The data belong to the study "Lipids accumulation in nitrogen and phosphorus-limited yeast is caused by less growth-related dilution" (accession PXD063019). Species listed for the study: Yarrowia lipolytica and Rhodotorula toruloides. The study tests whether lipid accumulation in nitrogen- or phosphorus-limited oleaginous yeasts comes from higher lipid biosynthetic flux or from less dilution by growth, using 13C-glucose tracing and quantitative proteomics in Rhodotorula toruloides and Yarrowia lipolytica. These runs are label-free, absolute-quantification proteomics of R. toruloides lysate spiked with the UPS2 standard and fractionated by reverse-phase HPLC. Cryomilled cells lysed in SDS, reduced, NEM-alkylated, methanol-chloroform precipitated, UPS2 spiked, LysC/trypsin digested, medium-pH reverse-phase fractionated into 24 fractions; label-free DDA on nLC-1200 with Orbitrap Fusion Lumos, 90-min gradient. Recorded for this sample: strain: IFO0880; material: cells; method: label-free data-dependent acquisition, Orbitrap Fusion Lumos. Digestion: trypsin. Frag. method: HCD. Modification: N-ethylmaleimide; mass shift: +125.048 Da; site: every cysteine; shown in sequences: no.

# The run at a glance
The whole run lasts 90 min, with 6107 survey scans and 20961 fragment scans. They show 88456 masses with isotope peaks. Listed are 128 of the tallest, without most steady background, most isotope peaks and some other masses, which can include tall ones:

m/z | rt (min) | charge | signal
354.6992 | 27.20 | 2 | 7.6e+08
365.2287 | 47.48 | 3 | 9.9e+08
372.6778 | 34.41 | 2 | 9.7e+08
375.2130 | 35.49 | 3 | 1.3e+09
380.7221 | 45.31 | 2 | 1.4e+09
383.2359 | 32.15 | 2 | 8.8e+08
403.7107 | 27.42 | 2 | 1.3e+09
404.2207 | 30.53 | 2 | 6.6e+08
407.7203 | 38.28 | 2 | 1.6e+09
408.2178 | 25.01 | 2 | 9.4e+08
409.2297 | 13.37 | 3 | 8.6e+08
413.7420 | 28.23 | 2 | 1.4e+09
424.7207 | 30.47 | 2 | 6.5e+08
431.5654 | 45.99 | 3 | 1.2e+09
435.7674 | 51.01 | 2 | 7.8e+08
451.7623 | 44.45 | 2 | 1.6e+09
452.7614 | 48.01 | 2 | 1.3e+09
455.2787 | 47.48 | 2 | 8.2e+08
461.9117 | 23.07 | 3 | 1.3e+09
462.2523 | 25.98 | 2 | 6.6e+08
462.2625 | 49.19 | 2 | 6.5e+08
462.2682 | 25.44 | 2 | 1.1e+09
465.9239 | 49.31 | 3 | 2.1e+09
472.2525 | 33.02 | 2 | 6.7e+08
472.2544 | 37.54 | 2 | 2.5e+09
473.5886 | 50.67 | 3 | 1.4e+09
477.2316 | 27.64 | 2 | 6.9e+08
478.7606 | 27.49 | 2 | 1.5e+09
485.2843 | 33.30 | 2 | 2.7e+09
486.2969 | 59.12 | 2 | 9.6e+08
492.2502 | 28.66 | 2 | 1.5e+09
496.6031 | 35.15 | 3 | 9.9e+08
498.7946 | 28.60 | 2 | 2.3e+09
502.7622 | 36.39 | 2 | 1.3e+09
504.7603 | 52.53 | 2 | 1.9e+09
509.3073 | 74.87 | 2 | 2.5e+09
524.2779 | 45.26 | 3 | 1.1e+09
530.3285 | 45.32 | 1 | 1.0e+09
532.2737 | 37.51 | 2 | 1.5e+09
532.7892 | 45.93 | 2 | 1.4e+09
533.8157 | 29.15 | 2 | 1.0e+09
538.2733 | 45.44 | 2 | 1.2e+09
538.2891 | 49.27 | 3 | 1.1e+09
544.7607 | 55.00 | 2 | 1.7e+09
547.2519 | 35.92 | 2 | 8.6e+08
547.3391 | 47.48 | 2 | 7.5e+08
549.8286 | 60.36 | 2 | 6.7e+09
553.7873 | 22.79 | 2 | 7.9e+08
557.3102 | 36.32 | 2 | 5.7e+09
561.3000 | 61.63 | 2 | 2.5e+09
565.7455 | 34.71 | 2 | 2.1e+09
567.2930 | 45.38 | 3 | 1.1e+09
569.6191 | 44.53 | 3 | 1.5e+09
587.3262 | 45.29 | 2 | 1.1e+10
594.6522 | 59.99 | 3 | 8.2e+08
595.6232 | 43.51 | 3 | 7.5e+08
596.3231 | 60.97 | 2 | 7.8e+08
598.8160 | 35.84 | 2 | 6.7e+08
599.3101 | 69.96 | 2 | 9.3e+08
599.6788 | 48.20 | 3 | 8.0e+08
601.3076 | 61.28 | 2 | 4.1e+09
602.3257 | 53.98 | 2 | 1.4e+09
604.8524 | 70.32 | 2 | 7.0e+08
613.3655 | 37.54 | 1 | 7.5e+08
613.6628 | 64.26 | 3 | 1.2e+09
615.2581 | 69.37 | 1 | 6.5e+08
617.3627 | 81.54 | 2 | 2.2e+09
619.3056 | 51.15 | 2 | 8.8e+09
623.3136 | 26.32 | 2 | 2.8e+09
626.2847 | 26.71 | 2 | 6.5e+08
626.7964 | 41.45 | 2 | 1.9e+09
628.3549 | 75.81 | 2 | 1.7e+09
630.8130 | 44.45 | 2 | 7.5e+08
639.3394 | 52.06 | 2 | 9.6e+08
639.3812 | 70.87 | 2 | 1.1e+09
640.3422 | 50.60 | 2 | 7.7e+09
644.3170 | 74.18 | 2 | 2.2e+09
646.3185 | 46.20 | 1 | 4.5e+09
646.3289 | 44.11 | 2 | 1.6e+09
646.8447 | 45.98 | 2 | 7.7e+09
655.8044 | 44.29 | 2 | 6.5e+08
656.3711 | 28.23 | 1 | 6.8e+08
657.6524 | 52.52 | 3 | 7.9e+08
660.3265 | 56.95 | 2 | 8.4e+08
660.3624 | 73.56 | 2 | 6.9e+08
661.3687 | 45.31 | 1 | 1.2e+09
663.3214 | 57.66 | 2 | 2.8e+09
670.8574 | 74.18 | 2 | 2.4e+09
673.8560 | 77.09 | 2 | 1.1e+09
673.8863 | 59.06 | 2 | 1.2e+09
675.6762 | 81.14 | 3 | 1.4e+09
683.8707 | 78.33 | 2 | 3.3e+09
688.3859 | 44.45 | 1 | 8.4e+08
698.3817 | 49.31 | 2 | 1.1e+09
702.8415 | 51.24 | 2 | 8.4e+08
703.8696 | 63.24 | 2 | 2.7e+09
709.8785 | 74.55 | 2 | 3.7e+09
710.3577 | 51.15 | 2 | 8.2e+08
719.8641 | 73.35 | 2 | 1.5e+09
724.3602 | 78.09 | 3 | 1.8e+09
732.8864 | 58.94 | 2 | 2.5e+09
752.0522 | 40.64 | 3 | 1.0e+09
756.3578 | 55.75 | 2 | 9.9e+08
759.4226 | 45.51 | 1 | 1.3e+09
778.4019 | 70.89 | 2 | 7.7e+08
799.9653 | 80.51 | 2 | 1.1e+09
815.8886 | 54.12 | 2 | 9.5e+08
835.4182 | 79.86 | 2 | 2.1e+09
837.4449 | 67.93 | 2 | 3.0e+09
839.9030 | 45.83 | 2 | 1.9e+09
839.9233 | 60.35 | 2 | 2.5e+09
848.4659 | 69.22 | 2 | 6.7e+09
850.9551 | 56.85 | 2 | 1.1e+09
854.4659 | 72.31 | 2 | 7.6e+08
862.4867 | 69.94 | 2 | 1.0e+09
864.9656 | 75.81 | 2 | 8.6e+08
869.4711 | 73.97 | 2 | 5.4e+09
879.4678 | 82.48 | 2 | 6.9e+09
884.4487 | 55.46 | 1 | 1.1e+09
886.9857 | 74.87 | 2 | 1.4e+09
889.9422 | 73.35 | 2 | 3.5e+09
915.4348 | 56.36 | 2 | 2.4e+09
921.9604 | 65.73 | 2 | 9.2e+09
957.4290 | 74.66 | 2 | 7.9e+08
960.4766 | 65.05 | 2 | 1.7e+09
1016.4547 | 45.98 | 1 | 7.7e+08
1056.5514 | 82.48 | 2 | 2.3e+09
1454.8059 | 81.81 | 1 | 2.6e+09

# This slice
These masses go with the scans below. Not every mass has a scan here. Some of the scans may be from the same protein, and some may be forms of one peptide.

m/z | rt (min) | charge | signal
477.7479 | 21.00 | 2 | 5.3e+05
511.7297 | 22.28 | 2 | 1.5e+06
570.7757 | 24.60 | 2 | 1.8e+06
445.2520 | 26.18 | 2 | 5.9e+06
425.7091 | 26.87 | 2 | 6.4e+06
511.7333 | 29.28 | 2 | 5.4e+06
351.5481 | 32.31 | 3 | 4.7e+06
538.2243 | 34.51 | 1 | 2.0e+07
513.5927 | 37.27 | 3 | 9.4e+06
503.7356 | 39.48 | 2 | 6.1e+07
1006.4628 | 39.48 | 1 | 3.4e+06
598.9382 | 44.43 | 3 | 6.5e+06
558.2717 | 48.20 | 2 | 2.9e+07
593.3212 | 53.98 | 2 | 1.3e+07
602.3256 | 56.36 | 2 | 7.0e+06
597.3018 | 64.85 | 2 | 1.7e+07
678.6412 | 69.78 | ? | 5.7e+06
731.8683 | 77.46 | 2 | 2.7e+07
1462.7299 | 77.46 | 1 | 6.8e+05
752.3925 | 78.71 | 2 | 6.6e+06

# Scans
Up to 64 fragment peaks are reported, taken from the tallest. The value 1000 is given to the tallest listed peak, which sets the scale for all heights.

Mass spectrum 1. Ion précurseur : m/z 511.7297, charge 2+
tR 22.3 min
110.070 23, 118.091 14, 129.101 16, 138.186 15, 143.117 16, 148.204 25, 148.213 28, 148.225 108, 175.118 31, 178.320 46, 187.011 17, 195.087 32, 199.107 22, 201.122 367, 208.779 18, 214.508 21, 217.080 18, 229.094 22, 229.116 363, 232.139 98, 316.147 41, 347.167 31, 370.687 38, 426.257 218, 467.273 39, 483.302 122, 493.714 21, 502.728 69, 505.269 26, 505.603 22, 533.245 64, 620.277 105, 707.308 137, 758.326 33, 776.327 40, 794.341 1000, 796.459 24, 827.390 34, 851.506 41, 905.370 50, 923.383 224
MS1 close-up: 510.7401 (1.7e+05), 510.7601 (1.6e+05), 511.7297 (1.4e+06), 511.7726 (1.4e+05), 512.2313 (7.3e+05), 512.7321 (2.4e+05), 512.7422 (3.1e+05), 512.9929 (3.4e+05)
Peak identities: 175.118 -> y1, 201.122 -> a2, 217.080 -> int. ES, 229.116 -> b2, 232.139 -> y2, 316.147 -> b3, 347.167 -> y3, 502.728 -> prec-H2O^2, 533.245 -> y4, 620.277 -> y5, 707.308 -> y6, 776.327 -> y7-H2O, 794.341 -> y7, 905.370 -> y8-H2O, 923.383 -> y8
Shortlist: {"VESSSWDGR": "99%"}
Source protein: asparagine--tRNA ligase (FGENESH: predicted gene_2.193, A0A0K3C8H1)

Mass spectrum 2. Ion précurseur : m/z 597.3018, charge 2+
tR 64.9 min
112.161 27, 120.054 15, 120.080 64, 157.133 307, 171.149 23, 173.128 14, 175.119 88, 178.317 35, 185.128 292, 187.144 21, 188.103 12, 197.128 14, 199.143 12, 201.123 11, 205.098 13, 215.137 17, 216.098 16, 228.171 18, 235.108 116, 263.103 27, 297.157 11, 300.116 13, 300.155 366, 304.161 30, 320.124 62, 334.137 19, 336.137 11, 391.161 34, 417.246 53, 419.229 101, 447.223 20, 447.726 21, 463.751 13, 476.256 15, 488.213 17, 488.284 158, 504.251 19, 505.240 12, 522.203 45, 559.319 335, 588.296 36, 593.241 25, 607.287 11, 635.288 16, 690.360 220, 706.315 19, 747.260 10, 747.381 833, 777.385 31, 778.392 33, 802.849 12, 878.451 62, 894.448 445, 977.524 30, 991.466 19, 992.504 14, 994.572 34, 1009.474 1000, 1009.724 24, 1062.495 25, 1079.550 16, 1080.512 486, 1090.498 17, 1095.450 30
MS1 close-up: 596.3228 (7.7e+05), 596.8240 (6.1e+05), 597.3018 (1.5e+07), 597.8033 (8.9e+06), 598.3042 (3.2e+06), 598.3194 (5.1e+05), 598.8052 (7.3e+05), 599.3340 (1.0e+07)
Peak identities: 120.080 -> imm F, 157.133 -> a2, 175.119 -> y1, 185.128 -> b2, 205.098 -> int. FG, 235.108 -> int. DF-CO, 263.103 -> int. DF, 300.155 -> b3, 304.161 -> y2, 320.124 -> int. DFG, 334.137 -> int. ADF, 336.137 -> int. FGM, 391.161 -> int. ADFG, 417.246 -> y3, 419.229 -> a4, 447.223 -> b4, 447.726 -> y8^2, 488.284 -> y4, 505.240 -> y9^2, 559.319 -> y5, 588.296 -> prec-H2O^2, 607.287 -> a6, 635.288 -> b6, 690.360 -> y6, 706.315 -> b7, 747.381 -> y7, 894.448 -> y8, 991.466 -> y9-H2O, 1009.474 -> y9, 1062.495 -> y10-H2O, 1080.512 -> y10
Shortlist: {"IADFGMAALER": "99%"}
Source protein: non-specific serine/threonine protein kinase (FGENESH: predicted gene_9.87, A0A0K3CKC1)

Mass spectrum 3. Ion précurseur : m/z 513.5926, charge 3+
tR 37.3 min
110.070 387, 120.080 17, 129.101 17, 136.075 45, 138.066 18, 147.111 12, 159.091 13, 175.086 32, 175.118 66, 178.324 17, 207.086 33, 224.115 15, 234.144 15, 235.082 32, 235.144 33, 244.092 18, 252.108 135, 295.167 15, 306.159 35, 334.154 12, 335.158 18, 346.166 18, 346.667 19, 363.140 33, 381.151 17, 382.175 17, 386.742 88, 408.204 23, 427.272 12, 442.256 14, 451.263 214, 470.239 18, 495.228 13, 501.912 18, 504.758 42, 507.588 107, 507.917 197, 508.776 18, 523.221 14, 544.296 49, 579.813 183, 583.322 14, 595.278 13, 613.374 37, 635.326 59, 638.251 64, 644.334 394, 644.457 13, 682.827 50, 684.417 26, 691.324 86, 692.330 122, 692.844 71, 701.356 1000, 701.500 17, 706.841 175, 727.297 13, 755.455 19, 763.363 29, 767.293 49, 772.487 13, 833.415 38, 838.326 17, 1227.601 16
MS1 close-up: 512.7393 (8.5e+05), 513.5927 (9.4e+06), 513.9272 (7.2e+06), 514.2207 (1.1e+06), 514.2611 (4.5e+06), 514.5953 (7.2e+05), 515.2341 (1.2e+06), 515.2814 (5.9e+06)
Peak identities: 110.070 -> imm H, 175.118 -> y1, 224.115 -> a2, 235.082 -> b2-NH3, 244.092 -> int. NE, 252.108 -> b2, 363.140 -> b3-H2O, 381.151 -> b3, 386.742 -> y7^2, 427.272 -> y3-NH3, 442.256 -> y8-H2O^2, 451.263 -> y8^2, 495.228 -> a5, 507.588 -> prec-H2O^3, 507.917 -> prec-NH3^3, 508.776 -> y9^2, 523.221 -> b5, 544.296 -> y10^2, 579.813 -> y11^2, 613.374 -> y5-NH3, 635.326 -> y12-H2O^2, 638.251 -> b6, 644.334 -> y12^2, 682.827 -> b13^2, 684.417 -> y6-NH3, 692.844 -> y13-NH3^2, 701.356 -> y13^2, 755.455 -> y7-NH3, 767.293 -> b7, 838.326 -> b8
Shortlist: {"HNEAADEAASVLRR": "99%"}
Source protein: Uncharacterized protein (FGENESH: predicted gene_2.365, A0A0K3C9Z1)

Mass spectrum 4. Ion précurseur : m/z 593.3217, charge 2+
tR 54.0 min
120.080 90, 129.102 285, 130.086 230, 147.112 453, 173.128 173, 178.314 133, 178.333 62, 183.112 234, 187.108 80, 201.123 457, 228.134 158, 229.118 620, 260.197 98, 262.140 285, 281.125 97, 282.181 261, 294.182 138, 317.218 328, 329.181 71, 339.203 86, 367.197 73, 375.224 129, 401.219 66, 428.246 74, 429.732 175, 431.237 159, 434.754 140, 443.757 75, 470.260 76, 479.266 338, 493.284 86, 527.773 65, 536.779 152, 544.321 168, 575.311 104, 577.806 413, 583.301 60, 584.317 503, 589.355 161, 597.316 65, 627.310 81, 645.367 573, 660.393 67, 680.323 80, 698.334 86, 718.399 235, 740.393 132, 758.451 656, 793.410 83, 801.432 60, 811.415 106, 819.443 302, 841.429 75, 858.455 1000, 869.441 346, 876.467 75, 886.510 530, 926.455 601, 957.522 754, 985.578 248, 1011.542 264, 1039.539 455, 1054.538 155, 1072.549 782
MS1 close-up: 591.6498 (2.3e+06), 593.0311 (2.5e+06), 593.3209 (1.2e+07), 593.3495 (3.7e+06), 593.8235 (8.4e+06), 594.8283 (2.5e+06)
Peak identities: nothing assigned
Shortlist: unknown

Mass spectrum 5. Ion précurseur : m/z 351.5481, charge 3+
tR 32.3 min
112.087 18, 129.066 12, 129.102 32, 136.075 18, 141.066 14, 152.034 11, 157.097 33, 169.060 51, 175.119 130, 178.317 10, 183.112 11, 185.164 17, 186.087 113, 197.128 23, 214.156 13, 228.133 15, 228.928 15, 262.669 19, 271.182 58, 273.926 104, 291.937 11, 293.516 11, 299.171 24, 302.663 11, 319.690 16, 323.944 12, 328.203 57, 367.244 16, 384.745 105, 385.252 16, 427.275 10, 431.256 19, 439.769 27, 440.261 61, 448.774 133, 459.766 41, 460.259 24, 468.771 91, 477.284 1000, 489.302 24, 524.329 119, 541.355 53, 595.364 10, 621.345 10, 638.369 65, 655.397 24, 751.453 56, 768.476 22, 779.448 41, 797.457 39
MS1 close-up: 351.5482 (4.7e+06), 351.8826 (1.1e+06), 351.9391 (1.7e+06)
Peak identities: 112.087 -> imm R-NH3, 129.102 -> a2, 157.097 -> b2, 175.119 -> y1, 186.087 -> int. GQ, 228.133 -> int. LN, 262.669 -> y4-NH3^2, 271.182 -> y4^2, 299.171 -> int. GQL, 319.690 -> y5-NH3^2, 328.203 -> y5^2, 367.244 -> int. PLR, 384.745 -> y6^2, 427.275 -> y3-NH3, 440.261 -> y7-NH3^2, 448.774 -> y7^2, 468.771 -> y8-NH3^2, 477.284 -> y8^2, 524.329 -> y4-NH3, 541.355 -> y4, 638.369 -> y5-NH3, 655.397 -> y5, 751.453 -> y6-NH3, 768.476 -> y6
Shortlist: {"VGQLNPLRR": "99%"}
Source protein: RHTO0S09e07558g1_1 (RHTO0S_09e07558g, A0A061B4E5)

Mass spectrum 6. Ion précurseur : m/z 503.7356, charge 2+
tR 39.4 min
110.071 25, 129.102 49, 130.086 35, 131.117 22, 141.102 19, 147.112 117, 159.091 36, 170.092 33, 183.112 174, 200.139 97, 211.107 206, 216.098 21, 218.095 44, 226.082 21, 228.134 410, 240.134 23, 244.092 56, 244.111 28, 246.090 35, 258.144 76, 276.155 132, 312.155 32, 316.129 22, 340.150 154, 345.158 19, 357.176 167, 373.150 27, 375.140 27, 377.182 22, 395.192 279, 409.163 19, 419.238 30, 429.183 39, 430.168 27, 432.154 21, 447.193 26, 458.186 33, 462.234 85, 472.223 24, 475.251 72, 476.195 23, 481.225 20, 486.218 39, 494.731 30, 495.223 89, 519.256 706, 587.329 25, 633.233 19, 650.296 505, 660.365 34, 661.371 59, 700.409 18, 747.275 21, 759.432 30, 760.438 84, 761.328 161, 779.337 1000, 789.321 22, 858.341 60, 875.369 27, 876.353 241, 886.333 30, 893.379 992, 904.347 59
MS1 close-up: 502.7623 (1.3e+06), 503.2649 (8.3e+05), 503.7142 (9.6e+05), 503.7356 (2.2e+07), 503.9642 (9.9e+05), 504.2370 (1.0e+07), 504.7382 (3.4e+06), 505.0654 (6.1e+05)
Peak identities: 129.102 -> y1-H2O, 130.086 -> y1-NH3, 147.112 -> y1, 159.091 -> imm W, 200.139 -> a2, 211.107 -> b2-NH3, 216.098 -> int. NE-CO, 226.082 -> int. NE-H2O, 228.134 -> b2, 244.092 -> int. NE, 258.144 -> y2-H2O, 276.155 -> y2, 316.129 -> int. WE, 340.150 -> b3-NH3, 357.176 -> b3, 373.150 -> int. GWE, 432.154 -> int. NEMG, 447.193 -> y7^2, 462.234 -> y3, 494.731 -> prec-H2O^2, 495.223 -> prec-NH3^2, 519.256 -> y4, 650.296 -> y5, 761.328 -> y6-H2O, 779.337 -> y6, 875.369 -> y7-H2O, 876.353 -> y7-NH3, 893.379 -> y7
Shortlist: {"LNEMGWEK": "99%"}
Source protein: BY PROTMAP: gi|472587499|gb|EMS24995.1| mitochondrial protein [Rhodosporidium toruloides NP11] gi|647398548|emb|CDR42565.1| RHTO0S07e01288g1_1 [Rhodosporidium toruloides] (FGENESH: predicted gene_12.51, A0A0K3CNI4)

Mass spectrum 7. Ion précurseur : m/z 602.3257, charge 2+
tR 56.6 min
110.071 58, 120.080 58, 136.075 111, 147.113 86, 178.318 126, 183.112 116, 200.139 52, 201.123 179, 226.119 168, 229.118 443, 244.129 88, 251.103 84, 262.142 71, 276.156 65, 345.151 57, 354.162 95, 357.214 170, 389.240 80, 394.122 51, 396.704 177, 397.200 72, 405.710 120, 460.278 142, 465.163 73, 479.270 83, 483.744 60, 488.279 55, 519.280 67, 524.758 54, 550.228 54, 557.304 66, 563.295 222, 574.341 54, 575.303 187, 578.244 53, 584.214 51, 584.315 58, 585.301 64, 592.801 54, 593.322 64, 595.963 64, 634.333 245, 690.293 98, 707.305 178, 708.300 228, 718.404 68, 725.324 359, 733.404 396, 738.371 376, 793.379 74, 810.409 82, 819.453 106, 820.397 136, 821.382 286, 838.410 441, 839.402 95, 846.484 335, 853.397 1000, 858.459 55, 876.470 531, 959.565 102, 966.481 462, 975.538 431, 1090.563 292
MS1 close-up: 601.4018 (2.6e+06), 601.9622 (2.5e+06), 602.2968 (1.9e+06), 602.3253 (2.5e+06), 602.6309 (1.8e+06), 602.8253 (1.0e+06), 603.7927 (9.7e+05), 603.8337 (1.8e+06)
Peak identities: 147.113 -> y1, 201.123 -> a2, 229.118 -> b2, 244.129 -> y2-H2O, 262.142 -> y2, 357.214 -> y3-H2O, 479.270 -> y9-H2O^2, 488.279 -> y9^2, 593.322 -> prec-H2O^2, 718.404 -> y6, 819.453 -> y7, 858.459 -> y8-H2O, 876.470 -> y8, 975.538 -> y9, 1090.563 -> y10
Shortlist: {"IDVGTETLIDK": "99%"}
Source protein: asparagine--tRNA ligase (FGENESH: predicted gene_2.193, A0A0K3C8H1)

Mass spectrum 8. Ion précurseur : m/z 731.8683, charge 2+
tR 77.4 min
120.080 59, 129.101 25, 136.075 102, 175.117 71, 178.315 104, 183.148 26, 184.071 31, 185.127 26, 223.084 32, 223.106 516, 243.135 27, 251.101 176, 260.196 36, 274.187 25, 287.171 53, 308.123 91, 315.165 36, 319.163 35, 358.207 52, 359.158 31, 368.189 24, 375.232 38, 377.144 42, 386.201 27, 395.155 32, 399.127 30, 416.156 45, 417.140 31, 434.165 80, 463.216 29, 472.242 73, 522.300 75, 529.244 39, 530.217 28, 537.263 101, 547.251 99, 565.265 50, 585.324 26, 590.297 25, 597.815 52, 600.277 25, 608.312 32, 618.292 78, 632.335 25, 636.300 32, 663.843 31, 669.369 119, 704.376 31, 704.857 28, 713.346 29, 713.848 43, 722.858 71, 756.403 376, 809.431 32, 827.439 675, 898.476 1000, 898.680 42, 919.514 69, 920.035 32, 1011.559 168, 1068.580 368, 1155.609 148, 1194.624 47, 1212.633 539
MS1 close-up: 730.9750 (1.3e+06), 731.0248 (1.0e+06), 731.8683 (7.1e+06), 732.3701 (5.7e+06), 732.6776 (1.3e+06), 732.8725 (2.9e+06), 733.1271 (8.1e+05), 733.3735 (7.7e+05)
Peak identities: 120.080 -> imm F, 136.075 -> imm Y, 175.117 -> y1, 185.127 -> int. LA, 223.106 -> a2, 251.101 -> b2, 274.187 -> y2, 308.123 -> b3, 315.165 -> int. GSGL, 358.207 -> y3-NH3, 375.232 -> y3, 377.144 -> b4-H2O, 395.155 -> b4, 434.165 -> b5-H2O, 522.300 -> y4, 537.263 -> a6, 547.251 -> b6-H2O, 565.265 -> b6, 597.815 -> y12-H2O^2, 618.292 -> b7-H2O, 636.300 -> b7, 669.369 -> y5, 722.858 -> prec-H2O^2, 756.403 -> y6, 809.431 -> y7-H2O, 827.439 -> y7, 898.476 -> y8, 1011.559 -> y9, 1068.580 -> y10, 1155.609 -> y11, 1194.624 -> y12-H2O, 1212.633 -> y12
Shortlist: {"SYGSGLAASFFTVR": "99%"}
Source protein: asparagine--tRNA ligase (FGENESH: predicted gene_2.193, A0A0K3C8H1)

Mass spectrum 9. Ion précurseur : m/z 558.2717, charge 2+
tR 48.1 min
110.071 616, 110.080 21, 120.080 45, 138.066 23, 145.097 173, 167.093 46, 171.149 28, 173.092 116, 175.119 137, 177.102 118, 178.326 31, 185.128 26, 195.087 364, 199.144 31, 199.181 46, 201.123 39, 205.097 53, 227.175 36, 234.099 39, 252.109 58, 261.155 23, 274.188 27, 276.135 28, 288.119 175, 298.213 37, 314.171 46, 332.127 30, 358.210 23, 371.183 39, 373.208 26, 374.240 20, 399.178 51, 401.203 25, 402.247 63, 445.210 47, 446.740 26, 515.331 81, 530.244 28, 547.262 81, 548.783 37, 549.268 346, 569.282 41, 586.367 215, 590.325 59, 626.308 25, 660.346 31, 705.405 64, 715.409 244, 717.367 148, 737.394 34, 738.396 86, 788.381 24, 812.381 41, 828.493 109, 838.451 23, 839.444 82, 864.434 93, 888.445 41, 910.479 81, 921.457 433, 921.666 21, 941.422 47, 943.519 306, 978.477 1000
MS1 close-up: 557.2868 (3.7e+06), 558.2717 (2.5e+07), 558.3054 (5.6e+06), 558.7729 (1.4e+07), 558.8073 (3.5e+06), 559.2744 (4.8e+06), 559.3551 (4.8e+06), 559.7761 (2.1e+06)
Peak identities: 110.071 -> imm H, 120.080 -> imm F, 167.093 -> a2, 175.119 -> y1, 177.102 -> int. GF-CO, 195.087 -> b2, 205.097 -> int. GF, 234.099 -> b3-H2O, 252.109 -> b3, 371.183 -> a4, 399.178 -> b4, 547.262 -> y4, 549.268 -> prec-H2O^2, 569.282 -> b6, 626.308 -> b7, 660.346 -> y5, 717.367 -> y6, 812.381 -> b8, 864.434 -> y7, 921.457 -> y8, 941.422 -> b9, 978.477 -> y9
Shortlist: {"HGGFGLGWER": "99%"}
Source protein: asparagine--tRNA ligase (FGENESH: predicted gene_2.193, A0A0K3C8H1)
Likely also present: TADLEAIQVR [z=2] - 173.092 -> b2, 274.188 -> y2, 288.119 -> b3, 401.203 -> b4, 402.247 -> y3, 515.331 -> y4, 530.244 -> b5, 586.367 -> y5, 715.409 -> y6, 828.493 -> y7, 943.519 -> y8

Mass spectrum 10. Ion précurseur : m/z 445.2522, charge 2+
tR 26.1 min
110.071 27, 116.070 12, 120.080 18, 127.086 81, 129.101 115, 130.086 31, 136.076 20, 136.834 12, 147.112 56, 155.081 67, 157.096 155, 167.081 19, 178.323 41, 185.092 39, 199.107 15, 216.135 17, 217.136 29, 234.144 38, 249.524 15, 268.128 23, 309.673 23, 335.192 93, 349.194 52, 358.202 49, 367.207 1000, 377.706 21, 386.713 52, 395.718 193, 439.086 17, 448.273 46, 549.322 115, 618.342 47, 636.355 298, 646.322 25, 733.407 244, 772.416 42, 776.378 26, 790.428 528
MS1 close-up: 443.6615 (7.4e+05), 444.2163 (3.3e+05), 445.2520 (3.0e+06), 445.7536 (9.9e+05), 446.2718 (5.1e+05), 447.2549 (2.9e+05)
Peak identities: 127.086 -> int. GP-CO, 129.101 -> a2, 130.086 -> y1-NH3, 147.112 -> y1, 155.081 -> int. GP, 157.096 -> b2, 167.081 -> int. PS-H2O, 185.092 -> int. PS, 216.135 -> y2-H2O, 234.144 -> y2, 309.673 -> y6-H2O^2, 335.192 -> y3, 358.202 -> y7-H2O^2, 367.207 -> y7^2, 386.713 -> y8-H2O^2, 395.718 -> y8^2, 448.273 -> y4, 549.322 -> y5, 618.342 -> y6-H2O, 636.355 -> y6, 733.407 -> y7, 772.416 -> y8-H2O, 790.428 -> y8
Shortlist: {"VGPSTLTSK": "99%"}
Source protein: asparagine--tRNA ligase (FGENESH: predicted gene_2.193, A0A0K3C8H1)

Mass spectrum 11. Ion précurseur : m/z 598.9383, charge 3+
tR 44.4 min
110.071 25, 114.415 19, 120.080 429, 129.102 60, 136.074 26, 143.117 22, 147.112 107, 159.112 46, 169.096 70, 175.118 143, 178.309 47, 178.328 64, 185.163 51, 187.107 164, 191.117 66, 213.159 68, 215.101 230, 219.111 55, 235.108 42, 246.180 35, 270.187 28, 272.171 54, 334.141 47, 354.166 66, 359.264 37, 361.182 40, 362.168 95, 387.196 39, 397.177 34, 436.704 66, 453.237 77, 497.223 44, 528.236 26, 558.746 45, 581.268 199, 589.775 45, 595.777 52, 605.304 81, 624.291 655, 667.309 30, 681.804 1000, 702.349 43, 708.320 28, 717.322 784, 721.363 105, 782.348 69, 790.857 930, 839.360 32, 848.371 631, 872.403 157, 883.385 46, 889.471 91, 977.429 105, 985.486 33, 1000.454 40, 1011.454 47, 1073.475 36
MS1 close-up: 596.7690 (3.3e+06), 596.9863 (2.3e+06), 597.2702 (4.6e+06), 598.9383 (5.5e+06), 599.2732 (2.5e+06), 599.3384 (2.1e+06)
Peak identities: 120.080 -> imm F, 175.118 -> y1, 187.107 -> a2, 191.117 -> int. FA-CO, 215.101 -> b2, 219.111 -> int. FA, 235.108 -> int. FS, 334.141 -> int. DFA, 362.168 -> b3, 397.177 -> y7^2, 581.268 -> y5, 595.777 -> y11^2, 624.291 -> y12^2, 681.804 -> y13^2, 708.320 -> y14-H2O^2, 717.322 -> y14^2, 782.348 -> y15-NH3^2, 790.857 -> y15^2, 839.360 -> y16-H2O^2, 848.371 -> y16^2, 977.429 -> y9
Shortlist: {"VDFADGGRPSPN(deam)GFSDR": "98%"}
Source protein: BY PROTMAP: gi|472584386|gb|EMS21980.1| mRNA binding post-transcriptional regulator (Csx1) [Rhodosporidium toruloides NP11] gi|647395277|emb|CDR36570.1| RHTO0S02e03928g1_1 [Rhodosporidium toruloides] (FGENESH: predicted gene_8.385, A0A0K3CG20)

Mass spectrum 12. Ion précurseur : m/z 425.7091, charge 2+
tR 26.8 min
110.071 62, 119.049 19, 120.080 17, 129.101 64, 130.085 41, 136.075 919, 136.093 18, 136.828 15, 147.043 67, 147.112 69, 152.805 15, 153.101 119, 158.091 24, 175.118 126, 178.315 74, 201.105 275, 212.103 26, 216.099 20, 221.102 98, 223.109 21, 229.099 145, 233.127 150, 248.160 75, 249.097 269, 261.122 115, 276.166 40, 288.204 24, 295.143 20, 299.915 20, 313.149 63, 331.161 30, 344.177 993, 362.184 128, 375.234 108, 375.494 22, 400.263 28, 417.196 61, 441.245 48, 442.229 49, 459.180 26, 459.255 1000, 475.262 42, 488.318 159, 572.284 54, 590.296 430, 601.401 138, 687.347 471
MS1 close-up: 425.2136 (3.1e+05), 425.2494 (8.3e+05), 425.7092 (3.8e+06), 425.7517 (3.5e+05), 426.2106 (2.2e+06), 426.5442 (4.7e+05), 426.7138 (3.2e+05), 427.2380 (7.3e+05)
Peak identities: 129.101 -> y1-H2O, 130.085 -> y1-NH3, 136.075 -> imm Y, 147.112 -> y1, 201.105 -> int. PM-CO, 212.103 -> int. PN, 216.099 -> int. NT, 229.099 -> int. PM, 233.127 -> a2, 248.160 -> y2, 261.122 -> b2, 313.149 -> int. PNT, 344.177 -> y6^2, 417.196 -> prec-NH3^2, 441.245 -> y4-H2O, 442.229 -> y4-NH3, 459.255 -> y4, 572.284 -> y5-H2O, 590.296 -> y5, 687.347 -> y6
Shortlist: {"YPMPNTK": "99%"}
Source protein: asparagine--tRNA ligase (FGENESH: predicted gene_2.193, A0A0K3C8H1)

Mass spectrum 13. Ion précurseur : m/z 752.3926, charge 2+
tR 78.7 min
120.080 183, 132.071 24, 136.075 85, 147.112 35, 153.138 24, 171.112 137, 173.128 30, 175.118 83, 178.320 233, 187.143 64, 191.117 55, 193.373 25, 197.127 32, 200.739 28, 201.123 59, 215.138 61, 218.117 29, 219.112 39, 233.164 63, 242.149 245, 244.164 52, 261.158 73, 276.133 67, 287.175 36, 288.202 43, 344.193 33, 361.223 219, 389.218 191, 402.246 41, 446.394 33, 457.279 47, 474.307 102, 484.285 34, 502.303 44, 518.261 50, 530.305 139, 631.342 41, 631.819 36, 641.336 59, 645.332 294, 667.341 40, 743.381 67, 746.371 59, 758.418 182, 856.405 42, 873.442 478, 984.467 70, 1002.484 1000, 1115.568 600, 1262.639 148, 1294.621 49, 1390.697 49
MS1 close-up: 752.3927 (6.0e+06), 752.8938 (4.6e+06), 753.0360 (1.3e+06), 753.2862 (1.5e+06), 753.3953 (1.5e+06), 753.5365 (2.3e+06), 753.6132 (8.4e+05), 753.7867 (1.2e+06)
Peak identities: 120.080 -> imm F, 171.112 -> b2, 175.118 -> y1, 191.117 -> int. AF-CO, 219.112 -> int. AF, 233.164 -> int. FL-CO, 242.149 -> b3, 261.158 -> int. FL, 276.133 -> int. GAF, 288.202 -> y2, 361.223 -> a4, 389.218 -> b4, 402.246 -> y3, 474.307 -> a5, 502.303 -> b5, 530.305 -> y4, 631.342 -> b6, 631.819 -> y10^2, 645.332 -> y5, 667.341 -> y11^2, 743.381 -> prec-H2O^2, 746.371 -> b7, 758.418 -> y6, 873.442 -> y7, 984.467 -> y8-H2O, 1002.484 -> y8, 1115.568 -> y9, 1262.639 -> y10, 1390.697 -> y12
Shortlist: {"LGAFLEDIDQNLR": "99%"}
Source protein: AP-3 complex subunit delta (AAT19DRAFT_15799, A0A2T0A532)

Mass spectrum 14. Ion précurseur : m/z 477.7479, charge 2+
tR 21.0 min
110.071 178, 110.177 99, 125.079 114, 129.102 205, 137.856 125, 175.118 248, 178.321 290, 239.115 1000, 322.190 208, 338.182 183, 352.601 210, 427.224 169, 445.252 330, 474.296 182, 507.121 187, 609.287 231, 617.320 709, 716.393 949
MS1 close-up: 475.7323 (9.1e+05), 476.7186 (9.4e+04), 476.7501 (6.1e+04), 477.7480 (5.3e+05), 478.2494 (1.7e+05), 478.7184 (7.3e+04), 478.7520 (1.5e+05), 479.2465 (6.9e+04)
Peak identities: 110.071 -> imm H, 175.118 -> y1, 239.115 -> b2, 322.190 -> y2, 338.182 -> b3, 427.224 -> y7^2, 617.320 -> y5, 716.393 -> y6
Shortlist: {"THVSAHFR": "99%"}
Source protein: Regulator of chromosome condensation 1/beta-lactamase-inhibitor protein II (FGENESH: predicted gene_2.214, A0A0K3C676)

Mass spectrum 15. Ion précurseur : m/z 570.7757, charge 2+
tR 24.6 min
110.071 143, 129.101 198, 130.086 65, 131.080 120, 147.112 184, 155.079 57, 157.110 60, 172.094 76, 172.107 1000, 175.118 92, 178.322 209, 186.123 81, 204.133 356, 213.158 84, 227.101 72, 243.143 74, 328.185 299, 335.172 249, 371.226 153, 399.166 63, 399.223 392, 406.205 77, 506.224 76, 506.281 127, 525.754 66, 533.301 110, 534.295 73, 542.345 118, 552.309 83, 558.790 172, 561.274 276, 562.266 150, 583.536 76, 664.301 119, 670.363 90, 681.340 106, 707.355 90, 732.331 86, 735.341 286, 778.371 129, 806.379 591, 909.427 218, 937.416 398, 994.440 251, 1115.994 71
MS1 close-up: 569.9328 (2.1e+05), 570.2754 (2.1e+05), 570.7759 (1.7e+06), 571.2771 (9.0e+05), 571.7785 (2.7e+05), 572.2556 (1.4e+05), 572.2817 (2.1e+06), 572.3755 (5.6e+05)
Peak identities: 129.101 -> y1-H2O, 130.086 -> y1-NH3, 147.112 -> y1, 186.123 -> y2-H2O, 204.133 -> y2, 335.172 -> y3, 406.205 -> y4, 506.224 -> b4, 562.266 -> prec-NH3^2, 664.301 -> b6, 732.331 -> y8-H2O, 735.341 -> b7, 806.379 -> b8, 937.416 -> b9, 994.440 -> b10
Shortlist: {"RSFDSAAAMGK": "99%"}
Source protein: Uncharacterized protein (FGENESH: predicted gene_2.365, A0A0K3C9Z1)

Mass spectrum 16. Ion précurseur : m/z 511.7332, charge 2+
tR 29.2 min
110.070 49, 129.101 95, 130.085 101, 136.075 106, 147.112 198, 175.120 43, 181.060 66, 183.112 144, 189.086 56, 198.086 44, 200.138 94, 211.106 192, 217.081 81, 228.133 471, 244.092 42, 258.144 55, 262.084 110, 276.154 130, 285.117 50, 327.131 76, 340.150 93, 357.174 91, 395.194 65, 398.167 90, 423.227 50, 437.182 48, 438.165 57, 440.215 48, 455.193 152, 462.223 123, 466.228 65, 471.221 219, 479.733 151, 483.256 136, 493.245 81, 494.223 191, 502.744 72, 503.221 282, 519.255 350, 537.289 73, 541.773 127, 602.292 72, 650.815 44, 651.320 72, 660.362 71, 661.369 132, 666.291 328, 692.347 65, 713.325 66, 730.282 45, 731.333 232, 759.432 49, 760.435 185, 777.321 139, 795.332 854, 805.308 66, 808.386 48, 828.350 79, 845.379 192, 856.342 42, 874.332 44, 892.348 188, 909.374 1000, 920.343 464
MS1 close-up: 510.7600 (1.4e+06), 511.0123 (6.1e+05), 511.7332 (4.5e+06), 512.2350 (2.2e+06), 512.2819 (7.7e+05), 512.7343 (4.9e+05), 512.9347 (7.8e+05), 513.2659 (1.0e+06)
Relative to scan 6, the neutral mass is about 16.00 Da heavier. Shared peaks include that scan's b2, b3, y1, y2 and y4. Shifted by that mass, divided by the ion's charge: scan 6's y5 to 666.291, y6 to 795.332, y7 to 909.374, y7^2 to 455.193.
Peak identities: 129.101 -> y1-H2O, 130.085 -> y1-NH3, 147.112 -> y1, 200.138 -> a2, 211.106 -> b2-NH3, 228.133 -> b2, 244.092 -> int. NE, 258.144 -> y2-H2O, 276.154 -> y2, 340.150 -> b3-NH3, 357.174 -> b3, 398.167 -> y6^2, 440.215 -> b4-CH4SO, 455.193 -> y7^2, 479.733 -> prec-CH4SO^2, 503.221 -> prec-NH3^2, 519.255 -> y4, 602.292 -> y5-CH4SO, 666.291 -> y5, 730.282 -> b6-NH3, 731.333 -> y6-CH4SO, 777.321 -> y6-H2O, 795.332 -> y6, 845.379 -> y7-CH4SO, 892.348 -> y7-NH3, 909.374 -> y7
Shortlist: {"LNEM(ox)GWEK": "99%"}
Source protein: BY PROTMAP: gi|472587499|gb|EMS24995.1| mitochondrial protein [Rhodosporidium toruloides NP11] gi|647398548|emb|CDR42565.1| RHTO0S07e01288g1_1 [Rhodosporidium toruloides] (FGENESH: predicted gene_12.51, A0A0K3CNI4)

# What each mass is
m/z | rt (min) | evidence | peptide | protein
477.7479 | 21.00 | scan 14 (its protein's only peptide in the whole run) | THVSAHFR | Regulator of chromosome condensation 1/beta-lactamase-inhibitor protein II (A0A0K3C676) (rests on one peptide)
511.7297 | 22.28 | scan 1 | VESSSWDGR | asparagine--tRNA ligase (A0A0K3C8H1)
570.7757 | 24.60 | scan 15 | RSFDSAAAMGK | Uncharacterized protein (A0A0K3C9Z1)
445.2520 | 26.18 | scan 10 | VGPSTLTSK | asparagine--tRNA ligase (A0A0K3C8H1)
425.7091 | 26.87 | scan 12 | YPMPNTK | asparagine--tRNA ligase (A0A0K3C8H1)
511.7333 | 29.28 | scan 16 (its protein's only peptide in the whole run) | LNEM(ox)GWEK | BY PROTMAP: gi|472587499|gb|EMS24995.1| mitochondrial protein [Rhodosporidium toruloides NP11] gi|647398548|emb|CDR42565.1| RHTO0S07e01288g1_1 [Rhodosporidium toruloides] (A0A0K3CNI4) (rests on one peptide)
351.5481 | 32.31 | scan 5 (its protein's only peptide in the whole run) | VGQLNPLRR | RHTO0S09e07558g1_1 (A0A061B4E5) (rests on one peptide)
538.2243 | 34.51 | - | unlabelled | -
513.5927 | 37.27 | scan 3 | HNEAADEAASVLRR | Uncharacterized protein (A0A0K3C9Z1)
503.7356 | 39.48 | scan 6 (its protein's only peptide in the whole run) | LNEMGWEK | BY PROTMAP: gi|472587499|gb|EMS24995.1| mitochondrial protein [Rhodosporidium toruloides NP11] gi|647398548|emb|CDR42565.1| RHTO0S07e01288g1_1 [Rhodosporidium toruloides] (A0A0K3CNI4) (rests on one peptide)
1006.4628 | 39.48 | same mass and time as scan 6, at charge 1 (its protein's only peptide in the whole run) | LNEMGWEK | BY PROTMAP: gi|472587499|gb|EMS24995.1| mitochondrial protein [Rhodosporidium toruloides NP11] gi|647398548|emb|CDR42565.1| RHTO0S07e01288g1_1 [Rhodosporidium toruloides] (A0A0K3CNI4) (rests on one peptide)
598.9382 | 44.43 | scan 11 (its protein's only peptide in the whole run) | VDFADGGRPSPN(deam)GFSDR | BY PROTMAP: gi|472584386|gb|EMS21980.1| mRNA binding post-transcriptional regulator (Csx1) [Rhodosporidium toruloides NP11] gi|647395277|emb|CDR36570.1| RHTO0S02e03928g1_1 [Rhodosporidium toruloides] (A0A0K3CG20) (rests on one peptide)
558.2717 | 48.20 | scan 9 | HGGFGLGWER | asparagine--tRNA ligase (A0A0K3C8H1)
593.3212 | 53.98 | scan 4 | unlabelled | -
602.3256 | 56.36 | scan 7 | IDVGTETLIDK | asparagine--tRNA ligase (A0A0K3C8H1)
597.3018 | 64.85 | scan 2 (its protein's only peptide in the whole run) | IADFGMAALER | non-specific serine/threonine protein kinase (A0A0K3CKC1) (rests on one peptide)
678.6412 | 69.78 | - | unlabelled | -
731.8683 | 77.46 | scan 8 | SYGSGLAASFFTVR | asparagine--tRNA ligase (A0A0K3C8H1)
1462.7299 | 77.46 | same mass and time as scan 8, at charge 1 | SYGSGLAASFFTVR | asparagine--tRNA ligase (A0A0K3C8H1)
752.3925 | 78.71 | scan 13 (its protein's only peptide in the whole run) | LGAFLEDIDQNLR | AP-3 complex subunit delta (A0A2T0A532) (rests on one peptide)

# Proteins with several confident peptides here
- Scans 1, 7, 8, 9, 10 and 12: 6 peptides of asparagine--tRNA ligase (FGENESH: predicted gene_2.193, A0A0K3C8H1). These scans cover residues 136-142, 484-493, 670-680, 721-729, 907-915 and 950-963 of its 1058 residues.
- Scans 3 and 15: 2 peptides of Uncharacterized protein (FGENESH: predicted gene_2.365, A0A0K3C9Z1). These scans cover residues 379-402 of its 444 residues.